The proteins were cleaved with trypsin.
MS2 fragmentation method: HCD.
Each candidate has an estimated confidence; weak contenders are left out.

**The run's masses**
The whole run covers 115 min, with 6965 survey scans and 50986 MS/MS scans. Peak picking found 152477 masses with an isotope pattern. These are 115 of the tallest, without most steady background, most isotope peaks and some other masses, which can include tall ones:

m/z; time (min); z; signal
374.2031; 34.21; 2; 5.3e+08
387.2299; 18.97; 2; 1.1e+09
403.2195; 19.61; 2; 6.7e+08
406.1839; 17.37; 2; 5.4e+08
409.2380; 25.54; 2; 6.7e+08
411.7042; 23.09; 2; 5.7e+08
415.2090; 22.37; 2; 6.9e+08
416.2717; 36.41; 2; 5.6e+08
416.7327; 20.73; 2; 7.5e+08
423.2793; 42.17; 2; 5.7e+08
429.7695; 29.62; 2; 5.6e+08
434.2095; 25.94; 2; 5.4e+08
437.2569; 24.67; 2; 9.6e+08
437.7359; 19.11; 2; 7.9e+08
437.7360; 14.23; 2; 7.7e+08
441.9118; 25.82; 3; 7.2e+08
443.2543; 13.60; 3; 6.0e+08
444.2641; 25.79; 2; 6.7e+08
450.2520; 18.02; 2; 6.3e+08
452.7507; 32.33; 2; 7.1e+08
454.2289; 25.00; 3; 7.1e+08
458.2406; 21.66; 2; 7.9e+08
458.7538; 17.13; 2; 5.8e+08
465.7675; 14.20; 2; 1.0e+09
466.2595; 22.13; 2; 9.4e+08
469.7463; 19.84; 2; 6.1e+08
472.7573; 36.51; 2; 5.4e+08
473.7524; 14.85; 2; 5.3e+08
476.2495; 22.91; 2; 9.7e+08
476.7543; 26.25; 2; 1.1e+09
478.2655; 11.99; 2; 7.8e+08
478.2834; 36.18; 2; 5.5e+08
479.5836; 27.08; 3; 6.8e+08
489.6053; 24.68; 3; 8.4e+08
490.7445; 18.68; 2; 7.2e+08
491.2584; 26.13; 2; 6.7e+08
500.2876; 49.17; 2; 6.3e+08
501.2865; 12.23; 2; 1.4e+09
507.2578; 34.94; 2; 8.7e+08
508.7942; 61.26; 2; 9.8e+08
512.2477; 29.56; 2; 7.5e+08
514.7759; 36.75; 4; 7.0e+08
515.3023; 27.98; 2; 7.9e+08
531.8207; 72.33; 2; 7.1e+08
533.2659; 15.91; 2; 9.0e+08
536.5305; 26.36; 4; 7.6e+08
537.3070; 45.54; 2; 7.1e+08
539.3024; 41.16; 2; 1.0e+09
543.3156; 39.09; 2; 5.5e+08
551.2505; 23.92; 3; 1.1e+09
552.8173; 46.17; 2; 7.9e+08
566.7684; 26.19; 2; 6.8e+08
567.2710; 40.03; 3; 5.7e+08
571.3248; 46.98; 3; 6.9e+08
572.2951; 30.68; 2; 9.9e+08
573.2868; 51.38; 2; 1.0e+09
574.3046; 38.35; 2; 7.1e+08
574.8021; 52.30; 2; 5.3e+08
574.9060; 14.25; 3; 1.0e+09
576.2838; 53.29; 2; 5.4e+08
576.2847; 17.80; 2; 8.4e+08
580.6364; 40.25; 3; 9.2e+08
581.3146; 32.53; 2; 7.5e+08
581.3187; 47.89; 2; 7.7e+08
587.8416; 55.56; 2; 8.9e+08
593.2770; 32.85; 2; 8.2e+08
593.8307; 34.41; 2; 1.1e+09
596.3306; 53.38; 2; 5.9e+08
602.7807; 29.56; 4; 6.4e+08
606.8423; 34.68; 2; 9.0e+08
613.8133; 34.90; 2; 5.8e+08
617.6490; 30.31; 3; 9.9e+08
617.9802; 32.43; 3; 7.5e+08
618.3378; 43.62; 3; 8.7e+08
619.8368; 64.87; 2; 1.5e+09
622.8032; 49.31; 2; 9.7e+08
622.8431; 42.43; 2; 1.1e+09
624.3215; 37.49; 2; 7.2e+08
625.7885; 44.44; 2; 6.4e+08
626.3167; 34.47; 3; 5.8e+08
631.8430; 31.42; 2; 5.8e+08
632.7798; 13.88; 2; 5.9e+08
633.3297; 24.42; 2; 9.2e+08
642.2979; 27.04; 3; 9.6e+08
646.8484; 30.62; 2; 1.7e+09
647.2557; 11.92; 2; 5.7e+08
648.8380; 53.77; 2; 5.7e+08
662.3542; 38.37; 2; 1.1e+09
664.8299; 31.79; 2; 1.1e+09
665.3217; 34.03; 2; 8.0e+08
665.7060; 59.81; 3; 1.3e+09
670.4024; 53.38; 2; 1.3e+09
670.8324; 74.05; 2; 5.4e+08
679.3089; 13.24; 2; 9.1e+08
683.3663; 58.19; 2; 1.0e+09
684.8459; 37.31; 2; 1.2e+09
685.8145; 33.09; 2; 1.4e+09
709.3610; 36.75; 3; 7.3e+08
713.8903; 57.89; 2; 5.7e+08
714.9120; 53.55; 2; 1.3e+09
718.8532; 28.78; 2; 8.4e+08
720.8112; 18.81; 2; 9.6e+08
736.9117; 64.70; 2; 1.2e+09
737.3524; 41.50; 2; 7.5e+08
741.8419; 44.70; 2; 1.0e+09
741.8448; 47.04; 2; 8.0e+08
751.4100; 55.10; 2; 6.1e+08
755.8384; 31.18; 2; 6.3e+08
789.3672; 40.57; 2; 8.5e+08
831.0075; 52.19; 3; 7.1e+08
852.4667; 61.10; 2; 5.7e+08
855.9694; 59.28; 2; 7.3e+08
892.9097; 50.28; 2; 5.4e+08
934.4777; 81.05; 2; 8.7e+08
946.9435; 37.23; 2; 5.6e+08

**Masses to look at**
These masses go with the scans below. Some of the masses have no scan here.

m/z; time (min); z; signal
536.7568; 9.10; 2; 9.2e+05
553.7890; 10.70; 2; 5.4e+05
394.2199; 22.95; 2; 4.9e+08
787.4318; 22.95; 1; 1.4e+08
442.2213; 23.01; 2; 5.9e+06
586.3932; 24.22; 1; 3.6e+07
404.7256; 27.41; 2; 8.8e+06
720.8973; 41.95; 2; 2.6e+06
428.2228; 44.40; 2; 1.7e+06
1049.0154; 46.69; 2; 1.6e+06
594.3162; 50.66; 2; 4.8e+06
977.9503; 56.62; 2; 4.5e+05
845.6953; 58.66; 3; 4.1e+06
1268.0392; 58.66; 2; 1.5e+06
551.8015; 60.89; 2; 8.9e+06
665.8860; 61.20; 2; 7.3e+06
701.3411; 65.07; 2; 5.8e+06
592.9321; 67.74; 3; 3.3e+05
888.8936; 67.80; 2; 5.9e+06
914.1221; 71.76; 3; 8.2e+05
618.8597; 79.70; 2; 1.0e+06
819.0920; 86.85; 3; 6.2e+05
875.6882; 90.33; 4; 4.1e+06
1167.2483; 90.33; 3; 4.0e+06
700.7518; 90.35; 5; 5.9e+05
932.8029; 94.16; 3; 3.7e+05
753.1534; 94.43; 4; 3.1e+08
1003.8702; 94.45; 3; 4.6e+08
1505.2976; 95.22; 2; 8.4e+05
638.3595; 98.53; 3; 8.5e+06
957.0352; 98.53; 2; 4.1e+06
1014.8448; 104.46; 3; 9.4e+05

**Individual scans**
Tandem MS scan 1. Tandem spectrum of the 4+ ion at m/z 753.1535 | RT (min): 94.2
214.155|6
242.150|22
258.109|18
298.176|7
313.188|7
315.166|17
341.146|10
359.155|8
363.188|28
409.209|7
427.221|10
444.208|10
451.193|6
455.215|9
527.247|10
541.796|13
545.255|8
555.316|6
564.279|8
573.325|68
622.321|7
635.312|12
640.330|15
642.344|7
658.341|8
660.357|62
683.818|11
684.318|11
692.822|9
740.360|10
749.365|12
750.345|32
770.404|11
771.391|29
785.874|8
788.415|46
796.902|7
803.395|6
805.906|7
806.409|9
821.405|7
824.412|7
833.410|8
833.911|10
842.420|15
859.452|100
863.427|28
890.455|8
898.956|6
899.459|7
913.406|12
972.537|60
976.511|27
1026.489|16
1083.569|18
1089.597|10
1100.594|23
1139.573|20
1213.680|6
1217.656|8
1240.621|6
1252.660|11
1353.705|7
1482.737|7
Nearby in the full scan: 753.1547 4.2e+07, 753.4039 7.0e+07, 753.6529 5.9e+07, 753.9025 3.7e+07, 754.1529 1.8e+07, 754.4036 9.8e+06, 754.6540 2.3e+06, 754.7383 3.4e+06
Fragment assignments:
internal-IQ-CO 214.155
internal-IQ 242.150
internal-QE 258.109
internal-SPL 298.176
internal-QLA 313.188
b3 315.166
internal-QET-H2O 341.146
internal-QET 359.155
y3 363.188
internal-PLSE 427.221
b4 444.208
internal-PSEH 451.193
b5-H2O 527.247
y10-H2O^2 541.796
b5 545.255
y5-H2O 555.316
internal-PSEHI 564.279
y5 573.325
internal-PSEHIA 635.312
b6-H2O 640.330
y6-H2O 642.344
b6 658.341
y6 660.357
y7-H2O 770.404
y7-NH3 771.391
b14^2 785.874
y7 788.415
b7-H2O 803.395
b7 821.405
b15-H2O^2 833.410
b15-H2O^2 isotope 833.911
b15^2 842.420
y8 859.452
b16^2 898.956
b16^2 isotope 899.459
y9 972.537
y10-NH3 1083.569
y10 1100.594
y11 1213.680
Top hit: SVQETLYPSEHIADLLIQLAQSPLSEK 99%

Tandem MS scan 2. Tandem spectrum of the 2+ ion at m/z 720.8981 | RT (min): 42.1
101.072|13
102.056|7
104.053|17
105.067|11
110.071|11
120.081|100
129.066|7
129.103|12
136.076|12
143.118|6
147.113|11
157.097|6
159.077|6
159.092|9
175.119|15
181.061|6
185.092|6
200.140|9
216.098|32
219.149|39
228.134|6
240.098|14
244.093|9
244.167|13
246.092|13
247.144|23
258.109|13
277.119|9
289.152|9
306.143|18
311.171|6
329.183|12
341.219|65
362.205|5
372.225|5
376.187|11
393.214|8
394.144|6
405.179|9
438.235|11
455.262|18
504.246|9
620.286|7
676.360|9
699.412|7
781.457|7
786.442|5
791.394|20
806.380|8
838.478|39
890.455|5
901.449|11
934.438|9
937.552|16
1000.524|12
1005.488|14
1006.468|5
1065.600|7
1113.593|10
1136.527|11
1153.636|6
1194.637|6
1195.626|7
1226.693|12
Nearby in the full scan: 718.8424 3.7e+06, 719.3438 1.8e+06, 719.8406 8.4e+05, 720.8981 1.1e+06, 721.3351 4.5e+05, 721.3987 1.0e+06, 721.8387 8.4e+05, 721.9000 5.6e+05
Fragment assignments:
imm(Q) 101.072
imm(E) 102.056
imm(F) 120.081
y1-H2O 129.103
y1 147.113
internal-VG 157.097
internal-QV-CO 200.140
a2 219.149
internal-QV 228.134
internal-EQ-H2O 240.098
y2 244.167
b2 247.144
internal-EQ 258.109
internal-FE 277.119
internal-VNP 311.171
y3 341.219
b3 376.187
internal-FEQ 405.179
y4-NH3 438.235
y4 455.262
b4 504.246
y8 781.457
y9 838.478
y10 937.552
y11 1065.600
Top hit: VFEQVGGGLVNPPK 99%
Another precursor seems to contribute: TGFMDVDGGSLQSK (2+, m/z 721.34): b2 159.077, b3 306.143, y3 362.205, y7 676.360, y8 791.394, y9 890.455, y10 1005.488, y11 1136.527

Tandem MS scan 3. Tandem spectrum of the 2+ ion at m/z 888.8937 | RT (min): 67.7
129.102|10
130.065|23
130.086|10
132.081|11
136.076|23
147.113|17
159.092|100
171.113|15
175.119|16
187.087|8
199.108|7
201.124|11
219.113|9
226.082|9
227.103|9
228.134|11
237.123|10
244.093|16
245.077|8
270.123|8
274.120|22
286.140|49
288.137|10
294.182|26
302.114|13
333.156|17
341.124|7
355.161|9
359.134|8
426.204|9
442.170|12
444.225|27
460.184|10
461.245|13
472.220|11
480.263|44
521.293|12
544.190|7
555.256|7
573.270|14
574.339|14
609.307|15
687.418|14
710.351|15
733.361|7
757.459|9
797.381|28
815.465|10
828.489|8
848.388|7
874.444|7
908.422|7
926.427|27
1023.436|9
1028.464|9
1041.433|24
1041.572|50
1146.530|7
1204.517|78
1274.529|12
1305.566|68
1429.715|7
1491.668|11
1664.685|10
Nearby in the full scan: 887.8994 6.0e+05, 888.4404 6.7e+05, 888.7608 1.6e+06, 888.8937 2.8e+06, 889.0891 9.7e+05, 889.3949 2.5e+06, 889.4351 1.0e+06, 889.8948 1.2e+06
Fragment assignments:
y1-H2O 129.102
y1-NH3 130.086
imm(Y) 136.076
y1 147.113
imm(W) 159.092
b2 171.113
internal-DE 245.077
internal-WT-H2O 270.123
internal-DW-CO 274.120
b3 286.140
internal-WT 288.137
y2 294.182
internal-DW 302.114
internal-GDW 359.134
a4 444.225
internal-GDWT 460.184
b4 472.220
y3 480.263
b5-H2O 555.256
b5 573.270
y4 609.307
y5 710.351
y6 797.381
y7-H2O 908.422
y7 926.427
y8-H2O 1023.436
y9 1204.517
y10 1305.566
Top hit: LGDWTYDESTEWFK 99%

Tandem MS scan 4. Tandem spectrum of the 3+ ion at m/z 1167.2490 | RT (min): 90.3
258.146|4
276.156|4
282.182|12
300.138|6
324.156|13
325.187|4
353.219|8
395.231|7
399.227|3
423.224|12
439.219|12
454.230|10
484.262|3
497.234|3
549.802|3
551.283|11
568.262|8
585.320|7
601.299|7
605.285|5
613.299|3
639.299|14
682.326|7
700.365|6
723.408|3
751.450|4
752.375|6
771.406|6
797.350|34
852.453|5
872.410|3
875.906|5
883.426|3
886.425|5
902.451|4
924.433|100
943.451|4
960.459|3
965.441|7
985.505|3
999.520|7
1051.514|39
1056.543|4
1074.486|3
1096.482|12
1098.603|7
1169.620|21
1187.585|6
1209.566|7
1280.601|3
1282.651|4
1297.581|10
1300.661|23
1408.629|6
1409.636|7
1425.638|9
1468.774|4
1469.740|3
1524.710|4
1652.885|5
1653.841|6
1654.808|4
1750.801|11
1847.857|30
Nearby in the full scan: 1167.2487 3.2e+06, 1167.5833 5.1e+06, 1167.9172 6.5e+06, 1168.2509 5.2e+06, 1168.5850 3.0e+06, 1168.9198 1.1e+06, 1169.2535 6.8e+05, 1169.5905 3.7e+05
Fragment assignments:
y2-H2O 258.146
y2 276.156
internal-PAL 282.182
internal-AMP 300.138
internal-PPE 324.156
internal-PNL 325.187
internal-PALA 353.219
b4 399.227
internal-PPEV 423.224
y3 439.219
internal-PNLE 454.230
internal-PAMIA 484.262
internal-PPEVQ 551.283
y4 568.262
internal-PNLEF 601.299
internal-PAMIAE 613.299
y5 639.299
internal-PPEVQM 682.326
internal-PNLEFV 700.365
b7 723.408
b8 852.453
y15^2 875.906
y7 883.426
y16^2 924.433
b9 999.520
y9 1051.514
b11 1169.620
b12-H2O 1282.651
y11 1297.581
b12 1300.661
y12 1425.638
y13 1524.710
b16 1652.885
y15 1750.801
y16 1847.857
Top hit: LLGDPNLEFVAMPALAPPEVQMDPAMIAEYEK 99%

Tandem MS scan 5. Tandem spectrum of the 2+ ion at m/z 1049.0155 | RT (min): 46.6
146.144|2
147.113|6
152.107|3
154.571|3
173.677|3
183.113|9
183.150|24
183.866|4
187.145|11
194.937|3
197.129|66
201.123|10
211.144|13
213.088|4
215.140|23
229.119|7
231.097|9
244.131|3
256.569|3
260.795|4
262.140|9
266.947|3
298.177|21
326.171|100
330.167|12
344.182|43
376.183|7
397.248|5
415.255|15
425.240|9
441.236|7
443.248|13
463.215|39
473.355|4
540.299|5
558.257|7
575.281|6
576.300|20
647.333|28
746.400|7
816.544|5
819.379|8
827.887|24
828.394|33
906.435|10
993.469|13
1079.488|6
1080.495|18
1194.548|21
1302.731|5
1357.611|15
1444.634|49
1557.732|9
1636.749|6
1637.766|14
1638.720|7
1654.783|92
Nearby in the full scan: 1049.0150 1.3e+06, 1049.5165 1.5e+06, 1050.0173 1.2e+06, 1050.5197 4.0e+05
Fragment assignments:
y1 147.113
internal-IS-H2O 183.113
internal-PI-CO 183.150
a2 187.145
b2-H2O 197.129
internal-IS 201.123
internal-PI 211.144
internal-TE-H2O 213.088
b2 215.140
internal-EV 229.119
internal-TE 231.097
y2-H2O 244.131
y2 262.140
internal-PIS 298.177
b3-H2O 326.171
internal-TEV 330.167
b3 344.182
y3 376.183
a4 415.255
b4-H2O 425.240
b4 443.248
y4 463.215
b5 540.299
internal-PISYN 575.281
y5 576.300
y6 647.333
y7 746.400
y15-NH3^2 819.379
y15^2 827.887
y15^2 isotope 828.394
y8 906.435
y9 993.469
y10 1080.495
y11 1194.548
y12 1357.611
y13 1444.634
y14 1557.732
y15-H2O 1636.749
y15-NH3 1637.766
y15 1654.783
Top hit: LTEVPISYNSSC(cam)VALSNDK 99%

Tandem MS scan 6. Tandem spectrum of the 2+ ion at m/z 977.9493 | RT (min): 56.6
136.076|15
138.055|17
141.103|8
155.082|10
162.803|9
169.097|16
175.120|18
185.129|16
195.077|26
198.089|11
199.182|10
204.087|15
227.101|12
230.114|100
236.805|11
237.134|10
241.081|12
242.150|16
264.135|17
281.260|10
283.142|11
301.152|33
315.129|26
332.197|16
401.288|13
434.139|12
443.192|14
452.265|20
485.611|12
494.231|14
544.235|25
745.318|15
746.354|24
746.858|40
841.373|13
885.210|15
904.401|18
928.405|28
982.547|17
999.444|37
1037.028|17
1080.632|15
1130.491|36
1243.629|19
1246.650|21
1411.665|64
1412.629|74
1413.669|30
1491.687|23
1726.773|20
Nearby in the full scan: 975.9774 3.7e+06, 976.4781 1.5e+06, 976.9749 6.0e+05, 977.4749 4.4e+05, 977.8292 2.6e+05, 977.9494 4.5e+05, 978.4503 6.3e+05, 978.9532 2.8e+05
Fragment assignments:
b2 230.114
b3-H2O 283.142
b3 301.152
internal-AQD 315.129
internal-QAQD 443.192
b5 544.235
y7 841.373
y8 928.405
y9 999.444
y10 1130.491
y13 1411.665
Top hit: TQAQDPALMASSMDFVDK 90%

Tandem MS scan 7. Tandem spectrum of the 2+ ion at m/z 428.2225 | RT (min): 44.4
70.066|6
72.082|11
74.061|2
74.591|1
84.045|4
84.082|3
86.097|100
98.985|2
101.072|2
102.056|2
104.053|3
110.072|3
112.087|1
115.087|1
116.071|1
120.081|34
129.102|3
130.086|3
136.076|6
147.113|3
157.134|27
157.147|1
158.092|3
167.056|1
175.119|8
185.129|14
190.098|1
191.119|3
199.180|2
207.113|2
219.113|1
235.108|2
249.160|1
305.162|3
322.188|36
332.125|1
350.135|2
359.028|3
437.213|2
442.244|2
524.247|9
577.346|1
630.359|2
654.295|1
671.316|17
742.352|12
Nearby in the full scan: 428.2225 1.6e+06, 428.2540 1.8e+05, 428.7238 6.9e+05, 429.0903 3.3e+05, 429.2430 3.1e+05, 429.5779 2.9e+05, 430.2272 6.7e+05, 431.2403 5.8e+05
Fragment assignments:
imm(L/I) 86.097
imm(R-NH3) 112.087
imm(F) 120.081
a2 157.134
y1-NH3 158.092
y1 175.119
b2 185.129
internal-AF-CO 191.119
internal-FS-CO 207.113
internal-AF 219.113
internal-FS 235.108
y2-NH3 305.162
y2 322.188
internal-FSD-H2O 332.125
internal-FSD 350.135
y3 437.213
y4 524.247
y5-NH3 654.295
y5 671.316
y6 742.352
Top hit: LAFSDFR 99%

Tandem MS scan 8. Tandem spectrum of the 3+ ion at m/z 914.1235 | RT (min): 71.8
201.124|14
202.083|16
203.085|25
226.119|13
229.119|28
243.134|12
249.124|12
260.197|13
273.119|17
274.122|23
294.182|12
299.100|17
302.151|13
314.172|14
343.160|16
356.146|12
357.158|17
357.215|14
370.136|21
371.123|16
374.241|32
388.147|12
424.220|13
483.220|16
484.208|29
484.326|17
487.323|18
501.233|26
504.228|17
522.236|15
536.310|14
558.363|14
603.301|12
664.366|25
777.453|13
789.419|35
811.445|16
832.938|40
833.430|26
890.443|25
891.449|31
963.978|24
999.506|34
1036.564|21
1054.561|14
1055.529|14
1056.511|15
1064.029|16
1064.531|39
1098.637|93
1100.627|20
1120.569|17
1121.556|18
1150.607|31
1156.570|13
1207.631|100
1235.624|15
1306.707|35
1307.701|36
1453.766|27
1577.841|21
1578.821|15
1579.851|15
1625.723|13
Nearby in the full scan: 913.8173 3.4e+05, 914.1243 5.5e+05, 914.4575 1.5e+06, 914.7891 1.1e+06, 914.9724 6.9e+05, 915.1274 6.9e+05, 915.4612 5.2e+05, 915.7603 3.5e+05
Fragment assignments:
a2 201.124
b2 229.119
y2 260.197
internal-NSA 273.119
internal-ALE 314.172
b3 343.160
y3-NH3 357.215
y3 374.241
internal-DNSA 388.147
b5-H2O 483.220
b5-NH3 484.208
y4 487.323
b5 501.233
y5 558.363
y14^2 789.419
y15^2 832.938
y16^2 890.443
y17^2 963.978
y18^2 999.506
y19-NH3^2 1055.529
y19^2 1064.029
y19^2 isotope 1064.531
y10 1098.637
y20^2 1120.569
y14 1577.841
Top hit: LDNSALEAFDSPNMHPLAQMAINIK 99%

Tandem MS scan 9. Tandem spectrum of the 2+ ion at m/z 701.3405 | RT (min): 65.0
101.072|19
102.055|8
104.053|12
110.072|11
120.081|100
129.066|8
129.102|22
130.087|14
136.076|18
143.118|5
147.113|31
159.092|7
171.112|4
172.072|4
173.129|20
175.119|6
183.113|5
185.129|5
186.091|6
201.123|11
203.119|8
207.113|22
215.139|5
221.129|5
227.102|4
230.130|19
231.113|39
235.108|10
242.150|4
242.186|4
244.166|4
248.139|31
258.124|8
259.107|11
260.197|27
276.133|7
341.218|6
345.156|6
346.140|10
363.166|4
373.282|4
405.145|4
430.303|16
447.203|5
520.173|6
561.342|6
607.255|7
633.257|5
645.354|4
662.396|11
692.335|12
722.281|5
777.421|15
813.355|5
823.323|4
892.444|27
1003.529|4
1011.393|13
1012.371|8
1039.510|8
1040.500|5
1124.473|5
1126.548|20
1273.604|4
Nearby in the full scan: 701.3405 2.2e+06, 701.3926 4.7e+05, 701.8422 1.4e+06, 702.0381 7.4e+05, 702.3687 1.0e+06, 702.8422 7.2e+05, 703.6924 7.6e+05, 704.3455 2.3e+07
Fragment assignments:
a1 101.072
imm(M) 104.053
imm(F) 120.081
y1-H2O 129.102
y1-NH3 130.087
internal-GI-CO 143.118
y1 147.113
internal-GI 171.112
internal-FS-CO 207.113
internal-FS 235.108
y2-H2O 242.186
a2 248.139
b2-H2O 258.124
b2-NH3 259.107
y2 260.197
b2 276.133
b3-H2O 345.156
b3-NH3 346.140
b3 363.166
y3 373.282
internal-DTMG 405.145
y4 430.303
y5 561.342
b5-H2O 607.255
y6 662.396
prec-H2O^2 692.335
b6-H2O 722.281
y7 777.421
b7-H2O 823.323
y8 892.444
b9-H2O 1011.393
b9-NH3 1012.371
y9 1039.510
b10-H2O 1124.473
y10 1126.548
y11 1273.604
Top hit: QFSFDDTMGILK 99%

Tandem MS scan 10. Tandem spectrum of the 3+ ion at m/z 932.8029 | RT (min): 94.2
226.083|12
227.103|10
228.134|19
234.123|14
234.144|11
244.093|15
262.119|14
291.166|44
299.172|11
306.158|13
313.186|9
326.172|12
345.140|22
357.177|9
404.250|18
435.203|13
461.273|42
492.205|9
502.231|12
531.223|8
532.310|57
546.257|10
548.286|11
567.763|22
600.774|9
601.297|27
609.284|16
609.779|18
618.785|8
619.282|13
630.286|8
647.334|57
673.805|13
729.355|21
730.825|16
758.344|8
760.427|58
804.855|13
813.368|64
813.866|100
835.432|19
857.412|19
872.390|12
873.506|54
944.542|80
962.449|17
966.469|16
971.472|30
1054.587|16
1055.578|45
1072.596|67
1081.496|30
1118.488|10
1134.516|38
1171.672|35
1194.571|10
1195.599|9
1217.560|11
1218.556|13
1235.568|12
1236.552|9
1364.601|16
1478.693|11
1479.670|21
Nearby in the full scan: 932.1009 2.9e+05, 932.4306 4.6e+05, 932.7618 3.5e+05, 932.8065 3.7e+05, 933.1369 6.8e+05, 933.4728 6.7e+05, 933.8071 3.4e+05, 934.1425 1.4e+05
Fragment assignments:
internal-EN-H2O 226.083
internal-PE 227.103
internal-VQ 228.134
internal-NF-CO 234.123
y2 234.144
internal-EN 244.093
internal-NF 262.119
y3 291.166
internal-VQA 299.172
internal-QAI 313.186
b3 326.172
internal-TEN 345.140
internal-LDAG 357.177
y4 404.250
y5 461.273
internal-TENF 492.205
internal-PEFQ 502.231
y6 532.310
b5 601.297
internal-PEFQQ 630.286
y7 647.334
b6 729.355
internal-PEFQQQ 758.344
y8 760.427
b7 857.412
y9 873.506
y10 944.542
b8 971.472
y11-H2O 1054.587
y11-NH3 1055.578
y11 1072.596
b9 1134.516
y12 1171.672
b10-H2O 1217.560
b10-NH3 1218.556
b10 1235.568
b11 1364.601
Top hit: VPEFQQQNYTENFVQAILDAGLGSK 98%
Another precursor seems to contribute: DAQNTYAMLTTFNEIDMSSLIEMR (3+, m/z 932.10): y2 306.158, y3 435.203, y4 548.286, y7 835.432, y8 966.469, y9 1081.496

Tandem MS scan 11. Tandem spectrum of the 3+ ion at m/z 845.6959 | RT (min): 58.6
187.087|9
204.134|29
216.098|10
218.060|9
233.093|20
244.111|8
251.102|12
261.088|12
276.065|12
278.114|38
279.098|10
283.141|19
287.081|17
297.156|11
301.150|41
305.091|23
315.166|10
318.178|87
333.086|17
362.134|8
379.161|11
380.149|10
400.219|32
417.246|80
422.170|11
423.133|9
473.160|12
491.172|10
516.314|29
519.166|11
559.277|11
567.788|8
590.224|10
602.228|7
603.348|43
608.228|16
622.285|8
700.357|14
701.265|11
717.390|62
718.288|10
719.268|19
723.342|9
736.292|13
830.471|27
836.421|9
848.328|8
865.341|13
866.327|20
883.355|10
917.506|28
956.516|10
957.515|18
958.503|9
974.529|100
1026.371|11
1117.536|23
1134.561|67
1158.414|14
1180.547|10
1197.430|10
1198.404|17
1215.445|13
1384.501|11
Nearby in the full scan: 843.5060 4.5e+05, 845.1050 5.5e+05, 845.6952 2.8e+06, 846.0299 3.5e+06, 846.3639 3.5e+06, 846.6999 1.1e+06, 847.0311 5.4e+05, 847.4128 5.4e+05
Fragment assignments:
y2 204.134
internal-NT 216.098
internal-C(cam)G 218.060
b2-NH3 261.088
internal-C(cam)D 276.065
b2 278.114
internal-C(cam)GS-H2O 287.081
internal-SLN-H2O 297.156
y3-NH3 301.150
internal-C(cam)GS 305.091
internal-SLN 315.166
y3 318.178
internal-C(cam)DG 333.086
b3-NH3 362.134
b3 379.161
y4-NH3 400.219
y4 417.246
internal-FC(cam)D 423.133
internal-WC(cam)GS 491.172
y5 516.314
internal-C(cam)DGW 519.166
y11-NH3^2 559.277
y11^2 567.788
b6-H2O 590.224
y6 603.348
b6 608.228
y7-NH3 700.357
y7 717.390
b7-H2O 718.288
b7-NH3 719.268
b7 736.292
y8 830.471
b8-H2O 865.341
b8-NH3 866.327
b8 883.355
y9 917.506
y10-H2O 956.516
y10 974.529
b9-NH3 1026.371
y11-NH3 1117.536
y11 1134.561
b10 1158.414
b11-H2O 1197.430
b11-NH3 1198.404
b11 1215.445
b12-NH3 1384.501
Top hit: YNTGGDQFC(cam)DGWC(cam)GSLNSVVNGK 99%

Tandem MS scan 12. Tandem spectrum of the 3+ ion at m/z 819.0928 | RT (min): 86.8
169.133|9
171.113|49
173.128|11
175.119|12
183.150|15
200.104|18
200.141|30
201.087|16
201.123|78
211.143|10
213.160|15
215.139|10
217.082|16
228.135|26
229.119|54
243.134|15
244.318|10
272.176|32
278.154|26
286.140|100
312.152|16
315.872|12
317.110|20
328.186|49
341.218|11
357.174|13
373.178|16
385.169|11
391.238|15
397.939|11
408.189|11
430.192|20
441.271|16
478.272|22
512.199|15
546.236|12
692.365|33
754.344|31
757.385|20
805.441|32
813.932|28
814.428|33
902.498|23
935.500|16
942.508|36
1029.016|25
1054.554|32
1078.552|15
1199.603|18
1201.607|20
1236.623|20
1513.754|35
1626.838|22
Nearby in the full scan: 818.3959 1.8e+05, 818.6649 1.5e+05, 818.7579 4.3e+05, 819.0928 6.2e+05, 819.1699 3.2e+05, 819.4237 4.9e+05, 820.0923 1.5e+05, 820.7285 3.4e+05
Fragment assignments:
b2 171.113
y2 278.154
b3 286.140
internal-SDN 317.110
internal-IDV 328.186
internal-NIL 341.218
internal-EVQ 357.174
y3 391.238
internal-LSDN 430.192
y4 478.272
y6 692.365
y13^2 757.385
y7 805.441
y14^2 813.932
y14^2 isotope 814.428
y8 942.508
y13 1513.754
y14 1626.838
Top hit: GIDLSDNILSEVQQHIDVSLMK at M+1 75%; GIDLSDN(deam)ILSEVQQHIDVSLMK 10%

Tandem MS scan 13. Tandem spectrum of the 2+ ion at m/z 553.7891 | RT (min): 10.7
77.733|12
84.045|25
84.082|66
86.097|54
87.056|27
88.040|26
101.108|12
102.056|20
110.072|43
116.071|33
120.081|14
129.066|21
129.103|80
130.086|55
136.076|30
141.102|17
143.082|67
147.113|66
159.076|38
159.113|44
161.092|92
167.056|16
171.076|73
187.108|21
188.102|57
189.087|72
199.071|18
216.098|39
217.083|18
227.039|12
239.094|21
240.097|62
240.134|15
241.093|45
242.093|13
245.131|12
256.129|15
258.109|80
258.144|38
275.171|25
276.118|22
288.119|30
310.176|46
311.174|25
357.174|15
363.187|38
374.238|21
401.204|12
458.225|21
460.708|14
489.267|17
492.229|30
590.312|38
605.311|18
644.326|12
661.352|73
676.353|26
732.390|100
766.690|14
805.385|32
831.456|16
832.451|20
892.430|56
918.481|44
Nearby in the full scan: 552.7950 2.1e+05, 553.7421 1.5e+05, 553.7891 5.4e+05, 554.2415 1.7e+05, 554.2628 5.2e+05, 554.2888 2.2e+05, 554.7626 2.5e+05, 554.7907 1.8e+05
Fragment assignments:
imm(Q-NH3) 84.045
imm(K-NH3) 84.082
imm(D) 88.040
imm(K) 101.108
y1-H2O 129.103
y1-NH3 130.086
y1 147.113
a2 161.092
b2-H2O 171.076
b2 189.087
b3-H2O 258.109
y2-NH3 258.144
y2 275.171
b3 276.118
internal-ATD 288.119
b4-H2O 357.174
y3 374.238
y4 489.267
y5 590.312
y6-NH3 644.326
y6 661.352
y7 732.390
y8 831.456
y9 918.481
Top hit: TSSVAATDVQK 99%
Another precursor seems to contribute: NTSEAIESEK (2+, m/z 554.26): b2 216.098, y3 363.187, y4 492.229, y5 605.311, y6 676.353, y8 892.430

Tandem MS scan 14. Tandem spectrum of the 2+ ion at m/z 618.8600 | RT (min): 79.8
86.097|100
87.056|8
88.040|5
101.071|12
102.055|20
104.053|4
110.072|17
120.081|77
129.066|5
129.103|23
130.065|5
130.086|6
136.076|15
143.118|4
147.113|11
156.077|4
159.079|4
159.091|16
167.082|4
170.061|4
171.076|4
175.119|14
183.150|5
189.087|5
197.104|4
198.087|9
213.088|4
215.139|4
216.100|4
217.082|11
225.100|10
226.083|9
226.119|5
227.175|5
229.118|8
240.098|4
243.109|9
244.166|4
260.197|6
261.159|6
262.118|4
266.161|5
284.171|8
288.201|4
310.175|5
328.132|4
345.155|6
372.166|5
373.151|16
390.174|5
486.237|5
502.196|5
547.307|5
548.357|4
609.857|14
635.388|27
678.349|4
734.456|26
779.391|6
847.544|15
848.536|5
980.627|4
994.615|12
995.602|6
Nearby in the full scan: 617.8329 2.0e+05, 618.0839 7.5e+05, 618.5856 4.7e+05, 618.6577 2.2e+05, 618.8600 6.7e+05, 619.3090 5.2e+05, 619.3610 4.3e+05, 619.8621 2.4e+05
Fragment assignments:
imm(L/I) 86.097
imm(N) 87.056
a1 101.071
imm(F) 120.081
y1 175.119
b2-H2O 225.100
b2-NH3 226.083
internal-LL 227.175
b2 243.109
internal-FL 261.159
internal-NF 262.118
y2 288.201
b3-H2O 372.166
b3-NH3 373.151
b3 390.174
b4-NH3 486.237
y4 548.357
prec-H2O^2 609.857
y5 635.388
y6 734.456
y7 847.544
y8 994.615
Top hit: QNFLVSFLLR 99%

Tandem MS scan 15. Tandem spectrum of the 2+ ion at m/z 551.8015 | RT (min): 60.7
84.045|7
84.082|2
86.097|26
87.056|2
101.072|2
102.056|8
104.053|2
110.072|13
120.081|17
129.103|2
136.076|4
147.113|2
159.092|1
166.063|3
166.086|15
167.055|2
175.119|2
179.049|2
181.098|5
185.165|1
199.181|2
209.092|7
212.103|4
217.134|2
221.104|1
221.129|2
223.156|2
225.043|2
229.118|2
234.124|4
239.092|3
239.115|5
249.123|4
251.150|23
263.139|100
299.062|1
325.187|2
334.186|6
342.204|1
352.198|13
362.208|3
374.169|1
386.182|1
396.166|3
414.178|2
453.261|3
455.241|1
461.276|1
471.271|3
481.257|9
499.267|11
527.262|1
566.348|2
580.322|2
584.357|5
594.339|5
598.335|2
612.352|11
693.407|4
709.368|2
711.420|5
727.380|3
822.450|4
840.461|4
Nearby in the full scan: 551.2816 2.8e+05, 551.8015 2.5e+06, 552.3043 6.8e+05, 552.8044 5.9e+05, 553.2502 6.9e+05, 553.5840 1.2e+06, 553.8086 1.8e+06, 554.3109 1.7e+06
Fragment assignments:
imm(E-H2O) 84.045
imm(L/I) 86.097
imm(E) 102.056
imm(H) 110.072
imm(F) 120.081
y1 166.086
internal-HT-H2O 221.104
internal-TF-CO 221.129
a2 223.156
internal-VE 229.118
internal-HT 239.115
internal-TF 249.123
b2 251.150
y2 263.139
b3-H2O 334.186
internal-IVE 342.204
b3 352.198
internal-TFI 362.208
y3-H2O 374.169
internal-HTF 386.182
internal-TFIV 461.276
a4 471.271
b4-H2O 481.257
b4 499.267
a5 584.357
b5-H2O 594.339
b5 612.352
b6-H2O 693.407
b6 711.420
b7-H2O 822.450
b7 840.461
Top hit: LHTFIVEPF 99%

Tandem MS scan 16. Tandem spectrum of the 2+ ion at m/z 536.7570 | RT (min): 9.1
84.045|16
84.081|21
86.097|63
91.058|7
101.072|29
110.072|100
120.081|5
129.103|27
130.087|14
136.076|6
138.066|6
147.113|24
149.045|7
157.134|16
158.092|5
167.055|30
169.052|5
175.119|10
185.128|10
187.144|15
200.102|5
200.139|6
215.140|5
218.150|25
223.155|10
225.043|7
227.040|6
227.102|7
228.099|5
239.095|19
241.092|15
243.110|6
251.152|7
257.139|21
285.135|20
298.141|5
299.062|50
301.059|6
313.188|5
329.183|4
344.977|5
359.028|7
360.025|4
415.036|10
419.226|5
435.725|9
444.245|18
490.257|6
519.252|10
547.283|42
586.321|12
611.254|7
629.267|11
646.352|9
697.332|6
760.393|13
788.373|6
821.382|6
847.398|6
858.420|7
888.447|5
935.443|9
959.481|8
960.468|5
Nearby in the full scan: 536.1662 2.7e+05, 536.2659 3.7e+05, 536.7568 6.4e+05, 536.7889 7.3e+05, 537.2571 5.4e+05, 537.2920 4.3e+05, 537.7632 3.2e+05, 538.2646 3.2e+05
Fragment assignments:
imm(E-H2O) 84.045
imm(K-NH3) 84.081
imm(H) 110.072
imm(F) 120.081
y1-H2O 129.103
y1-NH3 130.087
y1 147.113
y2-H2O 200.139
y2 218.150
a2 257.139
b2 285.135
internal-PEA 298.141
y3-H2O 329.183
y4 444.245
b5-H2O 611.254
b5 629.267
y7 788.373
y8 935.443
Top hit: HFENTPEAK 99%

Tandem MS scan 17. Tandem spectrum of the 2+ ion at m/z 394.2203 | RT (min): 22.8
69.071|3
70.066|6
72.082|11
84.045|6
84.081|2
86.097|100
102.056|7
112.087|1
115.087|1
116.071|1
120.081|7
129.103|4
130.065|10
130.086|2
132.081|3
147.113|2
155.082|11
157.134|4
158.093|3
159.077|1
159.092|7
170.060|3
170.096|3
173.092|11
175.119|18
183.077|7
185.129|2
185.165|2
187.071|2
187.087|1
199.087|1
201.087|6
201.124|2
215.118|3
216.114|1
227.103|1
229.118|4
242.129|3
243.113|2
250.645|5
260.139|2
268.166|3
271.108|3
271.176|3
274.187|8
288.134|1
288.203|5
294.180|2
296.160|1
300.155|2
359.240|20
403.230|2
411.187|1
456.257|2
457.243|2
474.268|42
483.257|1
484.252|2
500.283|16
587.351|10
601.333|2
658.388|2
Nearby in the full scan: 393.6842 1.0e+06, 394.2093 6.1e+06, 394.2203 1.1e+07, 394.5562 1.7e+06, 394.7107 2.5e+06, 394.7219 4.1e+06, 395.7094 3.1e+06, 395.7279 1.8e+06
Fragment assignments:
imm(E-H2O) 84.045
imm(L/I) 86.097
a1 102.056
imm(R-NH3) 112.087
internal-AI-CO 157.134
y1-NH3 158.093
internal-DA-CO 159.077
a2 173.092
y1 175.119
b2-H2O 183.077
internal-AI 185.129
internal-DA 187.071
b2 201.087
internal-ID-CO 201.124
internal-ID 229.118
y2-NH3 271.176
y2 288.203
y5^2 294.180
b3-H2O 296.160
internal-AID 300.155
y3 359.240
b4-H2O 411.187
y4-H2O 456.257
y4-NH3 457.243
y4 474.268
y5 587.351
y6 658.388
Top hit: EAIDALR 99%

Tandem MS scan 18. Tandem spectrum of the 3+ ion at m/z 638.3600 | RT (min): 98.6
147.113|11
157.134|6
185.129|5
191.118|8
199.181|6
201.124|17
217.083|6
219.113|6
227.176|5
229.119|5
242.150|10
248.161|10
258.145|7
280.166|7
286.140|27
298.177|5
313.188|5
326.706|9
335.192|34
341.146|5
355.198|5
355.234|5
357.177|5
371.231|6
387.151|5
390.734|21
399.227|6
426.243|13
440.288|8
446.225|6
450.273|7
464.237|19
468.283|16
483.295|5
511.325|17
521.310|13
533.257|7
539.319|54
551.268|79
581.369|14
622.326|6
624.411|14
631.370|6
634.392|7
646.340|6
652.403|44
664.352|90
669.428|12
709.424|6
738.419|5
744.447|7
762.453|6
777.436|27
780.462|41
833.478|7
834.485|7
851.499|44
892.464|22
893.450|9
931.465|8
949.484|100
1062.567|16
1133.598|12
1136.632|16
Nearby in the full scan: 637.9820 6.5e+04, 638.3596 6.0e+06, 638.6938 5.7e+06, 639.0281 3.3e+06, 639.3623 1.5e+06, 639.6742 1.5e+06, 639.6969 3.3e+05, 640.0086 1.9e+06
Fragment assignments:
y1 147.113
internal-AL-CO 157.134
internal-AL 185.129
internal-LI-CO 199.181
internal-SL 201.124
internal-SE 217.083
internal-LI 227.176
internal-DI 229.119
internal-IQ 242.150
y2 248.161
internal-SLG 258.145
internal-PSL-H2O 280.166
internal-LGD 286.140
internal-PSL 298.177
internal-IQA 313.188
y3 335.192
internal-PSLG 355.198
internal-LIQ 355.234
internal-ALGD 357.177
internal-SLGL 371.231
y4-H2O 446.225
y4 464.237
internal-PSLGL 468.283
a6 511.325
b6-H2O 521.310
y5-H2O 533.257
b6 539.319
y5 551.268
internal-PSLGLI 581.369
y12-H2O^2 622.326
a7 624.411
b7-H2O 634.392
y6-H2O 646.340
b7 652.403
y6 664.352
b8-H2O 762.453
y7 777.436
b8 780.462
b9 851.499
y8 892.464
y9-H2O 931.465
y9 949.484
y10 1062.567
y11 1133.598
b12 1136.632
Top hit: APSLGLIQALGDILSESTK 98%

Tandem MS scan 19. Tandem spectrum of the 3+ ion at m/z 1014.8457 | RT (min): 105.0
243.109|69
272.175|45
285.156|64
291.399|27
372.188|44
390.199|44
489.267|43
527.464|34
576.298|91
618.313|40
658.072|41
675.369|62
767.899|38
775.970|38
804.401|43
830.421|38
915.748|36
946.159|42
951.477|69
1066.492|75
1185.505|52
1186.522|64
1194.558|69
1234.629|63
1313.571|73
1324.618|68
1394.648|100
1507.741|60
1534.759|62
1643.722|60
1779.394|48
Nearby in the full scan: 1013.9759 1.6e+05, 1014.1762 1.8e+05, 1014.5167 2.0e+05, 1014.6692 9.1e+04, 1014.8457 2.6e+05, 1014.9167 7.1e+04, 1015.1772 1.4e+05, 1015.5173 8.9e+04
Fragment assignments: none
Top hit: no confident match

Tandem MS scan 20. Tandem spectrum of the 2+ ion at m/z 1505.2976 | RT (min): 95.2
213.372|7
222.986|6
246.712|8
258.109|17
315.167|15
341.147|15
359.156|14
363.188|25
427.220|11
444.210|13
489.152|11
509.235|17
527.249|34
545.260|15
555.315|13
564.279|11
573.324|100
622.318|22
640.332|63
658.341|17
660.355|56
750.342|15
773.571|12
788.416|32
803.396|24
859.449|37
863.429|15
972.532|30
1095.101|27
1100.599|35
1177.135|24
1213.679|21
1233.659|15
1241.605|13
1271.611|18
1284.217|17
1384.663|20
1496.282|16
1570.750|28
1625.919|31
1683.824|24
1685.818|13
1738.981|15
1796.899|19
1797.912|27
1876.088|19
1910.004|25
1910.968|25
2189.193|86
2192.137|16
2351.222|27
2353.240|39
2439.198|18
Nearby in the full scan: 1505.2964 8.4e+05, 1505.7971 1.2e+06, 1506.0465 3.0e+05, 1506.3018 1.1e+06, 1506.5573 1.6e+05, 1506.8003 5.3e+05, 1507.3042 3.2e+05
Same neutral mass as scan 1, in a different charge state. Recurring here: scan 1's y3, y5, y6, y7, y8, y9, y10 and y11.
Fragment assignments:
internal-QE 258.109
b3 315.167
internal-QET-H2O 341.147
internal-QET 359.156
y3 363.188
internal-PLSE 427.220
b4 444.210
b5-H2O 527.249
b5 545.260
y5-H2O 555.315
internal-PSEHI 564.279
y5 573.324
b6-H2O 640.332
b6 658.341
y6 660.355
y7 788.416
b7-H2O 803.396
y8 859.449
y9 972.532
y20^2 1095.101
y10 1100.599
y11 1213.679
b11 1271.611
b12 1384.663
prec-H2O^2 1496.282
b14 1570.750
y15 1625.919
b15 1683.824
y16 1738.981
b16 1796.899
b16 isotope 1797.912
y17 1876.088
b17 1910.004
y20 2189.193
Top hit: SVQETLYPSEHIADLLIQLAQSPLSEK 99%

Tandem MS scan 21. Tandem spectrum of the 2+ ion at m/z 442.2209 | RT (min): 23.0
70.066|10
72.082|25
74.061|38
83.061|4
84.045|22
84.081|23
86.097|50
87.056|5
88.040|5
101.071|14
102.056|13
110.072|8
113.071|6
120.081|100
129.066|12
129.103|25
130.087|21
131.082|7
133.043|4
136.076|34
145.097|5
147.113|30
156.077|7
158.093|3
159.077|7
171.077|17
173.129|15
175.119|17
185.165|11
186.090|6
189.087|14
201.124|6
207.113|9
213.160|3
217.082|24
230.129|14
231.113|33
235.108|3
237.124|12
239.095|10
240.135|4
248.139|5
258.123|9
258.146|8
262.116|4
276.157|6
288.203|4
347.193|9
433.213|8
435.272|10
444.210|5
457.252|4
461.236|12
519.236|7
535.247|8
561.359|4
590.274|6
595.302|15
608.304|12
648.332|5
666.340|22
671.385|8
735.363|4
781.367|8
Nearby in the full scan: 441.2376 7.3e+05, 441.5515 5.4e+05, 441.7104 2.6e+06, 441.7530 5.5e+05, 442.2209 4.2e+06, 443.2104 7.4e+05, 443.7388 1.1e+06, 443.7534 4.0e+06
Fragment assignments:
imm(E-H2O) 84.045
imm(K-NH3) 84.081
imm(N) 87.056
a1 101.071
imm(E) 102.056
imm(F) 120.081
y1-H2O 129.103
y1-NH3 130.087
y1 147.113
a2 248.139
b2-H2O 258.123
y2-H2O 258.146
y2 276.157
y3 347.193
prec-H2O^2 433.213
y4-NH3 444.210
y4 461.236
b4-H2O 519.236
b5-H2O 590.274
y5 608.304
Top hit: QFFNAEK 99%

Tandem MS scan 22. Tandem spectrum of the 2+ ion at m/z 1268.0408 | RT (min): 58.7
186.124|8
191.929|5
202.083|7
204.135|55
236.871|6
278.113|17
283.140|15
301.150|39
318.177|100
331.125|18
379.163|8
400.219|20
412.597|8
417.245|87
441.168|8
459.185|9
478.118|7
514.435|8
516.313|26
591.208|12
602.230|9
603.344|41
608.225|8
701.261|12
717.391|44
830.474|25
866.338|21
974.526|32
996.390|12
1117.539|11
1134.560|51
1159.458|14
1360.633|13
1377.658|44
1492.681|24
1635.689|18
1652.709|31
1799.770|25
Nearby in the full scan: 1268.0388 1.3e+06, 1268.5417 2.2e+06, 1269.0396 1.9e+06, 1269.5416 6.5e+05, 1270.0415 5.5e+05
The same neutral mass as scan 11, in a different charge state and at about the same time. Shared peaks include scan 11's y3, y4, y5, y6, y7, y8, y10 and y11.
Fragment assignments:
y2-H2O 186.124
internal-NS 202.083
y2 204.135
b2 278.113
y3-NH3 301.150
y3 318.177
internal-TGGD 331.125
b3 379.163
y4-NH3 400.219
y4 417.245
y5 516.313
b6-NH3 591.208
y6 603.344
b6 608.225
y7 717.391
y8 830.474
b8-NH3 866.338
y10 974.526
y11-NH3 1117.539
y11 1134.560
y13-NH3 1360.633
y13 1377.658
y14 1492.681
y15-NH3 1635.689
y15 1652.709
y16 1799.770
Top hit: YNTGGDQFC(cam)DGWC(cam)GSLNSVVNGK 99%

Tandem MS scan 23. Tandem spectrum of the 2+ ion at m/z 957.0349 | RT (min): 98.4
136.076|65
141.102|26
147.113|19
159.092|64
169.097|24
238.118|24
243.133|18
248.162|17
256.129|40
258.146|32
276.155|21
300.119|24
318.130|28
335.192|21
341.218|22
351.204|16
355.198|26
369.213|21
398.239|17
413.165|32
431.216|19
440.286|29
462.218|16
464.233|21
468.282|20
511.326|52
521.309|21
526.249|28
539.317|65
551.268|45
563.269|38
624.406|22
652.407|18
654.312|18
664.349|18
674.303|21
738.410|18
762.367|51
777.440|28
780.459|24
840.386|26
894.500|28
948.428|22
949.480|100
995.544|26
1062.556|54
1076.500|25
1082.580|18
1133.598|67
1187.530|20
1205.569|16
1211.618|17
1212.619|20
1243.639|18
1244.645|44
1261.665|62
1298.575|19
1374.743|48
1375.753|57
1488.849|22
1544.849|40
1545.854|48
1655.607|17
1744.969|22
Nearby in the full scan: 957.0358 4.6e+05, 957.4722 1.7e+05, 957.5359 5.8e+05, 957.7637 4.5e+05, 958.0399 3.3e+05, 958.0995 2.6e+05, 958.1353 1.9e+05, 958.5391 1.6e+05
Same neutral mass as scan 18, at another charge and at about the same time. The peaks in common include that scan's y3, y4, y5, y6, y7, y9, y10 and y11.
Fragment assignments:
a2 141.102
y1 147.113
b2 169.097
b3-H2O 238.118
y2 248.162
b3 256.129
internal-SLG 258.146
internal-EST-H2O 300.119
internal-EST 318.130
y3 335.192
a4 341.218
b4-H2O 351.204
internal-PSLG 355.198
b4 369.213
y4 464.233
internal-PSLGL 468.282
a6 511.326
b6-H2O 521.309
b6 539.317
y5 551.268
a7 624.406
b7 652.407
y6 664.349
y7 777.440
b8 780.459
y9 949.480
y10 1062.556
y11 1133.598
y12-H2O 1243.639
y12-NH3 1244.645
y12 1261.665
y13 1374.743
y13 isotope 1375.753
y15 1544.849
y15 isotope 1545.854
y17 1744.969
Top hit: APSLGLIQALGDILSESTK 99%

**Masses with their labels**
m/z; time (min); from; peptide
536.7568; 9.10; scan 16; HFENTPEAK
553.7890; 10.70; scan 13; TSSVAATDVQK
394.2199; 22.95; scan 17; EAIDALR
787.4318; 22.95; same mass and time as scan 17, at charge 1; EAIDALR
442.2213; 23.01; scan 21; QFFNAEK
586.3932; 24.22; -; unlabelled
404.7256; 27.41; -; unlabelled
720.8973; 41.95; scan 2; VFEQVGGGLVNPPK
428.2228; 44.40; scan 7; LAFSDFR
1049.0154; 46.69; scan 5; LTEVPISYNSSC(cam)VALSNDK
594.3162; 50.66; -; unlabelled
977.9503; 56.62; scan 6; TQAQDPALMASSMDFVDK
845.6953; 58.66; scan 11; YNTGGDQFC(cam)DGWC(cam)GSLNSVVNGK
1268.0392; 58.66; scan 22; YNTGGDQFC(cam)DGWC(cam)GSLNSVVNGK
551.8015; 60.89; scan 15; LHTFIVEPF
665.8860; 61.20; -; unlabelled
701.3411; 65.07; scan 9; QFSFDDTMGILK
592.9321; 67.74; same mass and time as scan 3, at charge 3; LGDWTYDESTEWFK
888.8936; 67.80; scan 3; LGDWTYDESTEWFK
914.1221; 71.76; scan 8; LDNSALEAFDSPNMHPLAQMAINIK
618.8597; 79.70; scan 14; QNFLVSFLLR
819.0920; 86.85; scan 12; GIDLSDNILSEVQQHIDVSLMK at M+1 (uncertain)
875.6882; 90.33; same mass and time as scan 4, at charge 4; LLGDPNLEFVAMPALAPPEVQMDPAMIAEYEK
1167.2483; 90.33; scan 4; LLGDPNLEFVAMPALAPPEVQMDPAMIAEYEK
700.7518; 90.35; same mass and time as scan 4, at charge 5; LLGDPNLEFVAMPALAPPEVQMDPAMIAEYEK
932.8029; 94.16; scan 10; VPEFQQQNYTENFVQAILDAGLGSK
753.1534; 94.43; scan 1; SVQETLYPSEHIADLLIQLAQSPLSEK
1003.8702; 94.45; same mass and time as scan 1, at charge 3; SVQETLYPSEHIADLLIQLAQSPLSEK
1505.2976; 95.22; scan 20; SVQETLYPSEHIADLLIQLAQSPLSEK
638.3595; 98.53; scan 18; APSLGLIQALGDILSESTK
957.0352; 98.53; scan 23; APSLGLIQALGDILSESTK
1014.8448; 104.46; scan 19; unlabelled